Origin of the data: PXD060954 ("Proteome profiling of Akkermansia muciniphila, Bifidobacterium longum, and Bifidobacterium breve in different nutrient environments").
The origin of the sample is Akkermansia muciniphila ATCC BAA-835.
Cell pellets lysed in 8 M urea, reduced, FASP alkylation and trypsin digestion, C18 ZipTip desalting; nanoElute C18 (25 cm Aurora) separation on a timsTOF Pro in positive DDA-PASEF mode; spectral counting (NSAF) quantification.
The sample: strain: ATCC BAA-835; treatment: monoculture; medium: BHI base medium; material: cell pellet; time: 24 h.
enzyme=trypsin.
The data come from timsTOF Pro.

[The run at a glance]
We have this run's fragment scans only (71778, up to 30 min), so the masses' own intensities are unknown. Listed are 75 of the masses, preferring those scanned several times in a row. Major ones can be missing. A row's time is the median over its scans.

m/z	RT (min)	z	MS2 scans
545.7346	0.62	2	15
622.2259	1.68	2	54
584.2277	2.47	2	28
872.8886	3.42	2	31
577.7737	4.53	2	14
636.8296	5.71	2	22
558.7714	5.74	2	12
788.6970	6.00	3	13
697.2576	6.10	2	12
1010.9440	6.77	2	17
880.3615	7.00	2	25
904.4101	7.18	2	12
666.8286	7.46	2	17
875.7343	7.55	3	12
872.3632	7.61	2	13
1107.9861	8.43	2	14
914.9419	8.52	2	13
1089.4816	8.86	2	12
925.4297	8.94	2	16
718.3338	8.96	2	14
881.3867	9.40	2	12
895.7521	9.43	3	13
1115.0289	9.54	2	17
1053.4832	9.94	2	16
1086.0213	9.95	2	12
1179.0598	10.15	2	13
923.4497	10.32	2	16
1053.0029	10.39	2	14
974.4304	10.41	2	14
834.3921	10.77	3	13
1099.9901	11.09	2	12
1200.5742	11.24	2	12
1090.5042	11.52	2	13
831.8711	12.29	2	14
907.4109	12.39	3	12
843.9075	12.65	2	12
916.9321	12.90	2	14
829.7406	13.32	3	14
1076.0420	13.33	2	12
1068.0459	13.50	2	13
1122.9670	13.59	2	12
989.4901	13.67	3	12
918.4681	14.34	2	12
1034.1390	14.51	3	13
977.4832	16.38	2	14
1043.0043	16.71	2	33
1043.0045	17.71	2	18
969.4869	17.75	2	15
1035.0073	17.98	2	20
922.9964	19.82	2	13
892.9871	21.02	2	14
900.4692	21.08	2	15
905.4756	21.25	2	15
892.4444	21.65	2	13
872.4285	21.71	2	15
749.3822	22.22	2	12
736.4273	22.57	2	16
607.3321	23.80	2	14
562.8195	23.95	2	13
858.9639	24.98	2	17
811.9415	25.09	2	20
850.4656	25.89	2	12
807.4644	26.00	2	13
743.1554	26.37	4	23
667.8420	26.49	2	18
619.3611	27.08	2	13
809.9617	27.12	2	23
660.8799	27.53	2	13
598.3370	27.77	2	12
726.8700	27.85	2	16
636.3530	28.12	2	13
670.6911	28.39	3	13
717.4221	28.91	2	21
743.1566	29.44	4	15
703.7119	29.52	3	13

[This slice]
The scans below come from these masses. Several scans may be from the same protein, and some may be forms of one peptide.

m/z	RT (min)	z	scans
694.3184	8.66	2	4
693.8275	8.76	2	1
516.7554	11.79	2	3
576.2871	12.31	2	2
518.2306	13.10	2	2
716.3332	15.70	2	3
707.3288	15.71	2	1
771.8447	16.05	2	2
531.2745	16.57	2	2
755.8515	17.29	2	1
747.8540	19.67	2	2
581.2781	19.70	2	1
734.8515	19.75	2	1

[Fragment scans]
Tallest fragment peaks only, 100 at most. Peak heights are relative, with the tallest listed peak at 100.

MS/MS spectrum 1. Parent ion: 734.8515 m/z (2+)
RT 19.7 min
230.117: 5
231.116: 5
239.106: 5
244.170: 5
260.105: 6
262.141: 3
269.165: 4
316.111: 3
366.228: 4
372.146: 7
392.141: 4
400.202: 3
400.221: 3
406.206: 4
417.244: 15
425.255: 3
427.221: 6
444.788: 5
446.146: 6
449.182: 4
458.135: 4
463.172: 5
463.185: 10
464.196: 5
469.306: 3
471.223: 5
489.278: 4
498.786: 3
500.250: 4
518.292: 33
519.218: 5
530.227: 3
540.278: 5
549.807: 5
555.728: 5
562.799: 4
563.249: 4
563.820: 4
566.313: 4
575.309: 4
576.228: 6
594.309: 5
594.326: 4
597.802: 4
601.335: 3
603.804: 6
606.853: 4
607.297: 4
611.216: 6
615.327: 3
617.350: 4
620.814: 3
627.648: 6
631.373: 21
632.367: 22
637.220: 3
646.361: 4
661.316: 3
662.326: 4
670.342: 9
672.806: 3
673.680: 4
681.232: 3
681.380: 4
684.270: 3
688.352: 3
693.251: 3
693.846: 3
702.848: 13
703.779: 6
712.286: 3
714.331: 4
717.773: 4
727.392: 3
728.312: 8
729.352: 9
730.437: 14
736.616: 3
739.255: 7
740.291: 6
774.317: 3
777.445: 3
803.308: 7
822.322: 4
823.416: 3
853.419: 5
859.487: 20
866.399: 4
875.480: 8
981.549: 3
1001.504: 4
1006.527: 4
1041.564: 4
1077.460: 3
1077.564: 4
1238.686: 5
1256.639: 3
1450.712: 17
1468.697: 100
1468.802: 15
Possible identities:
#1 FDEAM(ox)EVLTELR (99%)
Source protein: Uncharacterized protein (Amuc_1473, B2UL22)
Assigned peaks:
417.24: y3
518.29: y4
631.37: y5
730.44: y6
859.49: y7
1006.53: y8
1077.56: y9
603.80: y10^2+
661.32: y11^2+
392.14: b3
463.19: b4
739.26: b6
400.22: y3-NH3
702.85: precursor-CH4SO^2+
1468.70: precursor
316.11: DEA internal

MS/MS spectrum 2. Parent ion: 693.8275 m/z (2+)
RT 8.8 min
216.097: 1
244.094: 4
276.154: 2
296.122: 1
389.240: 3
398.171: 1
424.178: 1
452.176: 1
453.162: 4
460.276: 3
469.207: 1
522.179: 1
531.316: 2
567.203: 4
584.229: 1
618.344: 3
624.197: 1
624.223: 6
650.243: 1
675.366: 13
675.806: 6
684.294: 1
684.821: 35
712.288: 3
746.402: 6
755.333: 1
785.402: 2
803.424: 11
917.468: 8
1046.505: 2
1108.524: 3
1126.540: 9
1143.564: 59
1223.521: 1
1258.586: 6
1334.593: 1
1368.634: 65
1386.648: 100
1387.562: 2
Possible identities:
#1 QDPENGAGSAALEK (99%)
Source protein: Uncharacterized protein (Amuc_1473, B2UL22)
Assigned peaks:
276.15: y2
389.24: y3
460.28: y4
531.32: y5
618.34: y6
675.37: y7
746.40: y8
803.42: y9
917.47: y10
1046.51: y11
1143.56: y12
1258.59: y13
244.09: b2
584.23: b5
712.29: b7
1126.54: y12-NH3
452.18: b4-H2O
453.16: b4-NH3
567.20: b5-NH3
624.22: b6-NH3
1223.52: b13-NH3
216.10: a2
684.29: a7
684.82: precursor-H2O^2+
1386.65: precursor
469.21: PENGA internal

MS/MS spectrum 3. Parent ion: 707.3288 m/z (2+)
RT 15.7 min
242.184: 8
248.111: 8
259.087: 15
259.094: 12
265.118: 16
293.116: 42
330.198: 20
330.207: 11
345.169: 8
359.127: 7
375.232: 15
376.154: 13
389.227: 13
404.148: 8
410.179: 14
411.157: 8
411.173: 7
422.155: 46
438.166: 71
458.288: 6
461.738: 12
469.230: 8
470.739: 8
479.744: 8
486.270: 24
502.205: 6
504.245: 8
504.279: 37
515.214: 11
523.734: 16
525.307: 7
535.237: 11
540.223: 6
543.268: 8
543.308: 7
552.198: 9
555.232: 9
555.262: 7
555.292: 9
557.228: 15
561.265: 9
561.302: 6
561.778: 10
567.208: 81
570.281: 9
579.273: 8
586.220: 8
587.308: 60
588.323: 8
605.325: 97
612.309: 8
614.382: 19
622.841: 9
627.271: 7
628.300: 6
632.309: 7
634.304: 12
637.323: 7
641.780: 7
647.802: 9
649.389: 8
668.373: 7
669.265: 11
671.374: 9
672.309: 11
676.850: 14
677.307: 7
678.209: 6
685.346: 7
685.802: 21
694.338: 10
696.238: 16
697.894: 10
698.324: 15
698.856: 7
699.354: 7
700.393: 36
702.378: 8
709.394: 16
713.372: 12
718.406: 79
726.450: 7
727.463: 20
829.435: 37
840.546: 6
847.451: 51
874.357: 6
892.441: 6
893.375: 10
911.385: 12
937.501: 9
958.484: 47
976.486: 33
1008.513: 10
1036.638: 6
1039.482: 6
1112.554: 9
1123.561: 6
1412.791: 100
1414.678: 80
Possible identities:
#1 EYYE(-h2o)ELTETVR (30%)
#2 EYYEELT(-h2o)ETVR (25%)
#3 EYYEE(-h2o)LTETVR (25%)
#4 E(-h2o)YYEELTETVR (5%)
The fragments leave the site open.
Source protein: Uncharacterized protein (Amuc_1473, B2UL22)
Assigned peaks, assuming the first:
375.23: y3
504.28: y4
605.33: y5
718.41: y6
847.45: y7
958.48: y8
479.74: y8^2+
293.12: b2
567.21: b4
696.24: b5
486.27: y4-H2O
587.31: y5-H2O
700.39: y6-H2O
829.44: y7-H2O
470.74: y8-H2O^2+
634.30: y10-NH3^2+
438.17: b3-H2O
265.12: a2
698.32: precursor-H2O^2+
404.15: YE(-h2o)E internal

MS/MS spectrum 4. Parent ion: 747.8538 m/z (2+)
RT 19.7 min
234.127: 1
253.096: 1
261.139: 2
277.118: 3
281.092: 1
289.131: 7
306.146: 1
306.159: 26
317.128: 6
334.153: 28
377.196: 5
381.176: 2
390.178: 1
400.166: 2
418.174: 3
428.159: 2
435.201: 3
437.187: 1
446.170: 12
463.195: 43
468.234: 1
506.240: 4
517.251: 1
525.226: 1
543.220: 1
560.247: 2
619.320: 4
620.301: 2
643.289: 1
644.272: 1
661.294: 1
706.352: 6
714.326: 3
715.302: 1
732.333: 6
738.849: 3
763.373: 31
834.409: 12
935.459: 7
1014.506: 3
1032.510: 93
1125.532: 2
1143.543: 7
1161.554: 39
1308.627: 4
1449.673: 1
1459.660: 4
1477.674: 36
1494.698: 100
Possible identities:
#1 WFEPTAGSLEAMR (99%)
Source protein: Uncharacterized protein (Amuc_1473, B2UL22)
Assigned peaks:
306.16: y2
377.20: y3
506.24: y4
619.32: y5
706.35: y6
763.37: y7
834.41: y8
935.46: y9
468.23: y9^2+
1032.51: y10
1161.55: y11
1308.63: y12
334.15: b2
463.20: b3
560.25: b4
661.29: b5
732.33: b6
289.13: y2-NH3
1014.51: y10-H2O
1143.54: y11-H2O
643.29: b5-H2O
714.33: b6-H2O
435.20: a3
738.85: precursor-H2O^2+
1494.70: precursor
277.12: FE internal

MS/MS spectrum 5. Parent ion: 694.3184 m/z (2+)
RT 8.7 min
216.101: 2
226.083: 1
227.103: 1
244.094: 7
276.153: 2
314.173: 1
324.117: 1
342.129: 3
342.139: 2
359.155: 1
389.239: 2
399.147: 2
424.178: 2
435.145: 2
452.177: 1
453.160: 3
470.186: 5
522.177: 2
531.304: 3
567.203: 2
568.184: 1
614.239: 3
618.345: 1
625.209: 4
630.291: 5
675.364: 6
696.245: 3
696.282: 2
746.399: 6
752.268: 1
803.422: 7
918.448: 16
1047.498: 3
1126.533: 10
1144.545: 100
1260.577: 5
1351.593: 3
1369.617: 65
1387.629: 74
Relative to scan 2, this peptide measures about 0.98 Da heavier. Recurring here: scan 2's b2, y2, y3, y5, y6, y7, y8 and y9. Moved by the same mass: that scan's y10 to 918.45, y11 to 1047.50, y12 to 1144.55.
Possible identities:
#1 QDPEN(deam)GAGSAALEK (99%)
Source protein: Uncharacterized protein (Amuc_1473, B2UL22)
Assigned peaks:
276.15: y2
389.24: y3
531.30: y5
618.35: y6
675.36: y7
746.40: y8
803.42: y9
918.45: y10
1047.50: y11
1144.55: y12
630.29: y13^2+
244.09: b2
470.19: b4
1126.53: y12-H2O
226.08: b2-H2O
324.12: b3-NH3
452.18: b4-H2O
453.16: b4-NH3
567.20: b5-H2O
568.18: b5-NH3
625.21: b6-NH3
696.25: b7-NH3
216.10: a2
1387.63: precursor
227.10: PE internal
342.13: DPE internal
399.15: PEN(deam)G internal

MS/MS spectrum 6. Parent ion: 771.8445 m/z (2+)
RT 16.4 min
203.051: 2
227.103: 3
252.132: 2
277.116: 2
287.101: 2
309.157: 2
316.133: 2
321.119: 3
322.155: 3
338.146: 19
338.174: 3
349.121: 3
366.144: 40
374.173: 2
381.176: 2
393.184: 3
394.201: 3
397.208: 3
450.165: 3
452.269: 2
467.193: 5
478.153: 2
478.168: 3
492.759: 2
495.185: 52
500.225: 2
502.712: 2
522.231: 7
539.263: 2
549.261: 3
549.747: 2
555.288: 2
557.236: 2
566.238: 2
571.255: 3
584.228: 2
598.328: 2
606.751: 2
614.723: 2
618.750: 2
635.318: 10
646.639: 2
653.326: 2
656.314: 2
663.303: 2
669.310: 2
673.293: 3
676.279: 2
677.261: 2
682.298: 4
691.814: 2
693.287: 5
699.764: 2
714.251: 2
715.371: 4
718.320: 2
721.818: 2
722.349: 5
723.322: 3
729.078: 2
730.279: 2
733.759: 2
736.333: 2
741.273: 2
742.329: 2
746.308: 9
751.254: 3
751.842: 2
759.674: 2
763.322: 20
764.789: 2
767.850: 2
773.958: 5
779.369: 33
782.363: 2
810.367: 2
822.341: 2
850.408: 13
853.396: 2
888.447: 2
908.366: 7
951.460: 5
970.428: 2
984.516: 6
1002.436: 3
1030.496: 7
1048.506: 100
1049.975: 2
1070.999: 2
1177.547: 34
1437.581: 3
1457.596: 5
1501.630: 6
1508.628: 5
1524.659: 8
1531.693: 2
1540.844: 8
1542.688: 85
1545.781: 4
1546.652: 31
Possible identities:
#1 W(diox)FEPTAGSLEAM(ox)R (90%)
Source protein: Uncharacterized protein (Amuc_1473, B2UL22)
Assigned peaks:
322.16: y2
522.23: y4
635.32: y5
722.35: y6
779.37: y7
850.41: y8
951.46: y9
1048.51: y10
1177.55: y11
366.14: b2
495.19: b3
693.29: b5
715.37: y7-CH4SO
1030.50: y10-H2O
746.31: b6-H2O
338.15: a2
467.19: a3
1542.69: precursor
227.10: EP internal
277.12: FE internal
374.17: FEP internal

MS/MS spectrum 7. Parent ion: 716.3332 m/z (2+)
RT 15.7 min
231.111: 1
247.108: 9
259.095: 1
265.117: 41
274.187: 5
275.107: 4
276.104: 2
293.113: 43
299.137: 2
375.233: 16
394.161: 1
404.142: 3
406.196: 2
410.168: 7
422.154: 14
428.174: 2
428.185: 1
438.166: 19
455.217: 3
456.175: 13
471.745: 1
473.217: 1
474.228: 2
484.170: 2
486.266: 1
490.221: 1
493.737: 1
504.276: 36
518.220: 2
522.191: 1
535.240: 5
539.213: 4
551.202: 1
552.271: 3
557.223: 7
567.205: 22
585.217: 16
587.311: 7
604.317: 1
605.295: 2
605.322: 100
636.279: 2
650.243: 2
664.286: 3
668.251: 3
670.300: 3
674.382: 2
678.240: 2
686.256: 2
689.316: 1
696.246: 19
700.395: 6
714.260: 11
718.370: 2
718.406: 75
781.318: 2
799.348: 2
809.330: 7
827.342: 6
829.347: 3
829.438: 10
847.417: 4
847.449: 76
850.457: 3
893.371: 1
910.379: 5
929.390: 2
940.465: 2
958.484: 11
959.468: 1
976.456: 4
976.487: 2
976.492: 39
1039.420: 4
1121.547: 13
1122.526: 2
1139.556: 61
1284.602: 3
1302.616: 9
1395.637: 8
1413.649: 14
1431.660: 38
Possible identities:
#1 EYYEELTETVR (99%)
Source protein: Uncharacterized protein (Amuc_1473, B2UL22)
Assigned peaks:
274.19: y2
375.23: y3
504.28: y4
605.32: y5
718.41: y6
847.45: y7
976.49: y8
1139.56: y9
1302.62: y10
293.11: b2
456.18: b3
585.22: b4
714.26: b5
827.34: b6
486.27: y4-H2O
587.31: y5-H2O
700.40: y6-H2O
829.44: y7-H2O
958.48: y8-H2O
959.47: y8-NH3
1121.55: y9-H2O
1122.53: y9-NH3
1284.60: y10-H2O
438.17: b3-H2O
567.21: b4-H2O
696.25: b5-H2O
809.33: b6-H2O
910.38: b7-H2O
1039.42: b8-H2O
265.12: a2
557.22: a4
799.35: a6
1431.66: precursor
404.14: YEE-H2O internal
422.15: YEE internal
535.24: YEEL internal

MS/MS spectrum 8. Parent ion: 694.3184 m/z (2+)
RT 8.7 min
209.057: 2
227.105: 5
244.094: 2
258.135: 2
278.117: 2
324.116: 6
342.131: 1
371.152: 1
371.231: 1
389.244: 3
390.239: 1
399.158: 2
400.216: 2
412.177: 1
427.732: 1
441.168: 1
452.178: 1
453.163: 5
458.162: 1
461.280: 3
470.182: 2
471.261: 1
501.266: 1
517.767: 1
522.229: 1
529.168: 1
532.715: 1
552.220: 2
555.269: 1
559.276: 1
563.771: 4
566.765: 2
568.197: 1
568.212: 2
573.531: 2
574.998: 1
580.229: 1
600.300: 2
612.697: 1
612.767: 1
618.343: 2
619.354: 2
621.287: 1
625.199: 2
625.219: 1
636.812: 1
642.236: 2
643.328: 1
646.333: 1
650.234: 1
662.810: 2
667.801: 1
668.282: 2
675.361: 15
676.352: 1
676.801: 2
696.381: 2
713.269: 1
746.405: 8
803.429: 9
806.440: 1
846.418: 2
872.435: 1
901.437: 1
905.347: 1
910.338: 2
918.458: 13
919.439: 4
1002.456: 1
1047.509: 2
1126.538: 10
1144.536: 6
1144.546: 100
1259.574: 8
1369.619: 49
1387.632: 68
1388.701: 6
The same precursor as scan 5 and at about the same time. Shared peaks include scan 5's y3, y6, y7, y8, y9, y10, y11 and y12.
Possible identities:
#1 QDPEN(deam)GAGSAALEK (99%)
Source protein: Uncharacterized protein (Amuc_1473, B2UL22)
Assigned peaks:
389.24: y3
618.34: y6
675.36: y7
746.41: y8
803.43: y9
918.46: y10
1047.51: y11
1144.55: y12
1259.57: y13
244.09: b2
470.18: b4
642.24: b6
713.27: b7
371.23: y3-H2O
901.44: y10-NH3
1126.54: y12-H2O
563.77: y12-H2O^2+
621.29: y13-H2O^2+
324.12: b3-NH3
452.18: b4-H2O
453.16: b4-NH3
568.20: b5-NH3
625.22: b6-NH3
910.34: b10-H2O
1387.63: precursor
227.11: PE internal
342.13: DPE internal

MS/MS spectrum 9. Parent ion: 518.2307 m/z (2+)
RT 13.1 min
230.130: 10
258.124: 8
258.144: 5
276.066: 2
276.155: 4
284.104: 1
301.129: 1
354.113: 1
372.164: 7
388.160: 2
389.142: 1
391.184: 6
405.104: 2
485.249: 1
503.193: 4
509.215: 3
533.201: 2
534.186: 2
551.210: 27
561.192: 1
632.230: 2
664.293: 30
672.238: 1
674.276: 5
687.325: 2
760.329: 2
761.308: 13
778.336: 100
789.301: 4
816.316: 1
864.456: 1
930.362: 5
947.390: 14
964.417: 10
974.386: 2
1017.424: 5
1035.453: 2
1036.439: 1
Possible identities:
#1 AWNLC(cam)DEK (99%)
Source protein: Uncharacterized protein (Amuc_1473, B2UL22)
Assigned peaks:
276.16: y2
391.18: y3
551.21: y4
664.29: y5
778.34: y6
964.42: y7
258.12: b2
372.16: b3
485.25: b4
258.14: y2-H2O
533.20: y4-H2O
534.19: y4-NH3
760.33: y6-H2O
761.31: y6-NH3
947.39: y7-NH3
230.13: a2
1035.45: precursor
276.07: C(cam)D internal
301.13: WN internal
405.10: C(cam)DE internal
503.19: NLC(cam)D internal

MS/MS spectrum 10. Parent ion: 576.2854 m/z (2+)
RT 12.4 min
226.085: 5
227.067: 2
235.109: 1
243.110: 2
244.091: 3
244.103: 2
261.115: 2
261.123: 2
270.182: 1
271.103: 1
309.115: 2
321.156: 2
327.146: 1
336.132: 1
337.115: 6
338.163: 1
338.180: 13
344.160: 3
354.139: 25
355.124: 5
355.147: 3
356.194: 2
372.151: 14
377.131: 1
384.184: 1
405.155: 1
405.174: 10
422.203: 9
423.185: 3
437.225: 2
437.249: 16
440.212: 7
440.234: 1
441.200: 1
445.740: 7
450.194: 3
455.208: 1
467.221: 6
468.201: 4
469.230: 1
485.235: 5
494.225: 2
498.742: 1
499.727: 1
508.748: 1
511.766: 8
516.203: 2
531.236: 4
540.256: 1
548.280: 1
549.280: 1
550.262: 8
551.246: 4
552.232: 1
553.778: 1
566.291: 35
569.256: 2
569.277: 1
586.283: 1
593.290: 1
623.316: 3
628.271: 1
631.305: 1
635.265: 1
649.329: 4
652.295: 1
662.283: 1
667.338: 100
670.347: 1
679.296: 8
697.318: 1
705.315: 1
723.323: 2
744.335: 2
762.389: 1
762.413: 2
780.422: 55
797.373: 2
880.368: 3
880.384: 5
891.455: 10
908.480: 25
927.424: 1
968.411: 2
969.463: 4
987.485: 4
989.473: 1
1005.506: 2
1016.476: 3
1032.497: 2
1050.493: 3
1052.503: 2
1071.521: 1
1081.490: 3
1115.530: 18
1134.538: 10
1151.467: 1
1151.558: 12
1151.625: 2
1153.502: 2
Possible identities:
#1 ENQLTEVYR (99%)
Source protein: Uncharacterized protein (Amuc_1473, B2UL22)
Assigned peaks:
338.18: y2
437.25: y3
566.29: y4
667.34: y5
780.42: y6
908.48: y7
511.77: y8^2+
244.09: b2
372.15: b3
485.24: b4
586.28: b5
321.16: y2-NH3
548.28: y4-H2O
649.33: y5-H2O
762.41: y6-H2O
891.46: y7-NH3
445.74: y7-H2O^2+
227.07: b2-NH3
354.14: b3-H2O
355.12: b3-NH3
467.22: b4-H2O
569.26: b5-NH3
697.32: b6-H2O
1151.56: precursor
243.11: NQ internal
356.19: NQL internal

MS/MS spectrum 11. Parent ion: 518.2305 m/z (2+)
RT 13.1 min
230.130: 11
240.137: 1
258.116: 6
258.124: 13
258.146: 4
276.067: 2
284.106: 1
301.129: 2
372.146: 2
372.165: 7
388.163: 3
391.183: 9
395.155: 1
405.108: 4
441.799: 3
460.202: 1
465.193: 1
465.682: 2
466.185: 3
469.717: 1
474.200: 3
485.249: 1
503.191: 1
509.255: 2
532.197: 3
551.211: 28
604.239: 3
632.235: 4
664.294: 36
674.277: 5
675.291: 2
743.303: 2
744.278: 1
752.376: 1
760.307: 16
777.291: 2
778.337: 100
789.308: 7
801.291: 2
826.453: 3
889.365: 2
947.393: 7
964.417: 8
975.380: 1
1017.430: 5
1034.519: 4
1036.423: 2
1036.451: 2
Same precursor as scan 9 and at about the same time. Recurring here: that scan's b2, b3, b4, y3, y4, y5, y6 and y7.
Possible identities:
#1 AWNLC(cam)DEK (99%)
Source protein: Uncharacterized protein (Amuc_1473, B2UL22)
Assigned peaks:
391.18: y3
551.21: y4
664.29: y5
778.34: y6
964.42: y7
258.12: b2
372.17: b3
485.25: b4
760.31: b6
258.15: y2-H2O
947.39: y7-NH3
474.20: y7-NH3^2+
230.13: a2
301.13: WN internal
388.16: NLC(cam) internal
405.11: C(cam)DE internal
503.19: NLC(cam)D internal

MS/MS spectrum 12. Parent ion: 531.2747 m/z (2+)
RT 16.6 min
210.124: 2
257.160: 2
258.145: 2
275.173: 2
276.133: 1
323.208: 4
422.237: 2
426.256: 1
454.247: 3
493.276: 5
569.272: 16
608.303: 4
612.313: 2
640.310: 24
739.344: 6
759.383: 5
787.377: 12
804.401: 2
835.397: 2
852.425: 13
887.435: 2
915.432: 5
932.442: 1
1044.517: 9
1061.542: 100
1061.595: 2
Possible identities: no peptide assigned

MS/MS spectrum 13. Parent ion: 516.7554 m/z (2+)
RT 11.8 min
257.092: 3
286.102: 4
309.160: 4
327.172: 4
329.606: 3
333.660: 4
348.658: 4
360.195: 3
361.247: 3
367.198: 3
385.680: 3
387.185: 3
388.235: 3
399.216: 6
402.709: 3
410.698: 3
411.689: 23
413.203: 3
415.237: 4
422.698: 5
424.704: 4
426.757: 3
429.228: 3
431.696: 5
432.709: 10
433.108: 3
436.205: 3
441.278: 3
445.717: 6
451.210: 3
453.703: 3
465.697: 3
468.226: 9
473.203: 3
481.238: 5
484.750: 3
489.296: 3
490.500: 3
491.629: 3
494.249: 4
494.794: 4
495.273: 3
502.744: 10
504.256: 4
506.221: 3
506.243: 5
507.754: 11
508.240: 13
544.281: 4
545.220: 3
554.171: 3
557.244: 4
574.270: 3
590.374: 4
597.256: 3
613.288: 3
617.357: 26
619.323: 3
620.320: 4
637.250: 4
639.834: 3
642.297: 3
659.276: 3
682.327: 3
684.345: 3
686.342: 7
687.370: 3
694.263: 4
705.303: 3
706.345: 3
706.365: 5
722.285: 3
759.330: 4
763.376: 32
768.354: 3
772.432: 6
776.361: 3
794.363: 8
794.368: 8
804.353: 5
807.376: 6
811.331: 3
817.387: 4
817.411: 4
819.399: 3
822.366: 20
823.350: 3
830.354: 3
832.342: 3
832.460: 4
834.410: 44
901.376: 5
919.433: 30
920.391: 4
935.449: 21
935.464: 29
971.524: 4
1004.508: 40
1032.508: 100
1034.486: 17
Against scan 4, the neutral mass is about 462.20 Da lighter. Recurring here: scan 4's y4, y5, y6, y7, y8, y9 and y9^2+.
Possible identities:
#1 PTAGSLEAMR (90%)
Source protein: Uncharacterized protein (Amuc_1473, B2UL22)
Assigned peaks:
506.24: y4
619.32: y5
706.37: y6
763.38: y7
834.41: y8
935.46: y9
468.23: y9^2+
327.17: b4
817.39: y8-NH3
309.16: b4-H2O
507.75: precursor-H2O^2+
508.24: precursor-NH3^2+
1032.51: precursor
387.19: GSLE internal

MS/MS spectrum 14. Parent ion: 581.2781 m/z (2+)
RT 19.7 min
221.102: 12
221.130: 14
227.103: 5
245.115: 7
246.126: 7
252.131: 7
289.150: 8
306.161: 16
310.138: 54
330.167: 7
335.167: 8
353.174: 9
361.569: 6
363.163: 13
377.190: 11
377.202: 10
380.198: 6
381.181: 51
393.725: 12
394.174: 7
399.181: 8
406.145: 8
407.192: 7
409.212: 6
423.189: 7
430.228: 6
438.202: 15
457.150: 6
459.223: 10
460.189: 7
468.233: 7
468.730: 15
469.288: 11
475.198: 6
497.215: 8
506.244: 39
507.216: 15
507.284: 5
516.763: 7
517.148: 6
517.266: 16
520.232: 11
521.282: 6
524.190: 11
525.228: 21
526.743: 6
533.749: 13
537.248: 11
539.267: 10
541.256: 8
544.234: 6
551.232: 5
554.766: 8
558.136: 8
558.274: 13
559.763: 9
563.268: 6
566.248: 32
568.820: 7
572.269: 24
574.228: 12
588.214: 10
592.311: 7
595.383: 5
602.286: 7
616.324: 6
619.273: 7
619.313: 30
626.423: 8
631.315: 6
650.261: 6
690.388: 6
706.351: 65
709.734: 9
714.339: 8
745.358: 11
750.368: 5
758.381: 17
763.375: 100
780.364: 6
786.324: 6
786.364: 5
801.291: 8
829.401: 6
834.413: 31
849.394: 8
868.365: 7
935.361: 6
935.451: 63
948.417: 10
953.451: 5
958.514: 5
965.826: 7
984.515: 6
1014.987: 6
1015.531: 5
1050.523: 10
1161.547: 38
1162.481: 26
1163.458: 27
Against scan 13, the neutral mass is about 129.05 Da heavier. The peaks in common include scan 13's y4, y5, y6, y7, y8, y9 and y9^2+.
Possible identities:
#1 EPTAGSLEAMR (99%)
Source protein: Uncharacterized protein (Amuc_1473, B2UL22)
Assigned peaks:
306.16: y2
377.20: y3
506.24: y4
619.31: y5
706.35: y6
763.38: y7
834.41: y8
935.45: y9
468.23: y9^2+
516.76: y10^2+
227.10: b2
399.18: b4
602.29: y5-NH3
745.36: y7-H2O
459.22: y9-H2O^2+
310.14: b3-H2O
381.18: b4-H2O
438.20: b5-H2O
525.23: b6-H2O
572.27: precursor-H2O^2+
1161.55: precursor
330.17: SLE internal

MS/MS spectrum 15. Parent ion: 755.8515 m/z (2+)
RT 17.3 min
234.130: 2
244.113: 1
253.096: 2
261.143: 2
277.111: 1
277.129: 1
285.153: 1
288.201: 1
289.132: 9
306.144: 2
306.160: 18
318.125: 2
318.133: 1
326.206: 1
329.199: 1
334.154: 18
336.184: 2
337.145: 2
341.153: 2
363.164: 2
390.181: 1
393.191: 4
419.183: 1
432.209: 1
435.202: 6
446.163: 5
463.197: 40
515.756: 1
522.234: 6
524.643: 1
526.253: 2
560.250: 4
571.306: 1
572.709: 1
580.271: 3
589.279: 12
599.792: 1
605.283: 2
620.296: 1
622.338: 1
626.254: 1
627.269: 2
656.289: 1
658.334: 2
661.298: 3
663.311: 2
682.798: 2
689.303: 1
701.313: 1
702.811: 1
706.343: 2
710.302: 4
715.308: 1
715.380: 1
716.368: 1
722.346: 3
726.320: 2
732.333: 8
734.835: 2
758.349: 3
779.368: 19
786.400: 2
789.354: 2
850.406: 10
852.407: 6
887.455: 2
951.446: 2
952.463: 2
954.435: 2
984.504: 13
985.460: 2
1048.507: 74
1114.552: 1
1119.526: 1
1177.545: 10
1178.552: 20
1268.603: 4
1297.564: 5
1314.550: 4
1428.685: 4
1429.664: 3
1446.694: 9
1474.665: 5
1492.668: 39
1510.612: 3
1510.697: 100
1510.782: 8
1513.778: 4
Relative to scan 4, the neutral mass is about 16.00 Da heavier. Shared peaks include scan 4's b2, b3, b4, b5 and b6. Shifted by that mass: that scan's y3 to 393.19, y4 to 522.23, y6 to 722.35, y7 to 779.37, y8 to 850.41.
Possible identities:
#1 WFEPTAGSLEAM(ox)R (99%)
Source protein: Uncharacterized protein (Amuc_1473, B2UL22)
Assigned peaks:
393.19: y3
522.23: y4
722.35: y6
779.37: y7
850.41: y8
951.45: y9
1048.51: y10
1177.55: y11
589.28: y11^2+
334.15: b2
463.20: b3
560.25: b4
661.30: b5
732.33: b6
789.35: b7
887.46: y9-CH4SO
984.50: y10-CH4SO
515.76: y10-H2O^2+
580.27: y11-H2O^2+
306.16: a2
435.20: a3
1510.70: precursor

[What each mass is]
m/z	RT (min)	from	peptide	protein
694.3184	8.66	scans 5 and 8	QDPEN(deam)GAGSAALEK	Uncharacterized protein (B2UL22)
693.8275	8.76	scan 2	QDPENGAGSAALEK	Uncharacterized protein (B2UL22)
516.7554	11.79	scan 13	PTAGSLEAMR	Uncharacterized protein (B2UL22)
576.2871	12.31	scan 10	ENQLTEVYR	Uncharacterized protein (B2UL22)
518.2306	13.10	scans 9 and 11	AWNLC(cam)DEK	Uncharacterized protein (B2UL22)
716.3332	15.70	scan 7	EYYEELTETVR	Uncharacterized protein (B2UL22)
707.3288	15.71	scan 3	EYYE(-h2o)ELTETVR (site uncertain)	Uncharacterized protein (B2UL22)
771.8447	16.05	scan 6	W(diox)FEPTAGSLEAM(ox)R	Uncharacterized protein (B2UL22)
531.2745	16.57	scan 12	no label	-
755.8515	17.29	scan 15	WFEPTAGSLEAM(ox)R	Uncharacterized protein (B2UL22)
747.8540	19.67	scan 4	WFEPTAGSLEAMR	Uncharacterized protein (B2UL22)
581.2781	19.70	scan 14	EPTAGSLEAMR	Uncharacterized protein (B2UL22)
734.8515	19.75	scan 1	FDEAM(ox)EVLTELR	Uncharacterized protein (B2UL22)

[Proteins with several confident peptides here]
- Scans 1, 2, 3, 4, 5, 6, 7, 8, 9, 10, 11, 13, 14 and 15: 8 peptides of Uncharacterized protein (Amuc_1473, B2UL22). These scans cover residues 266-274, 287-299, 315-336, 338-349 and 356-366 of its 408 residues.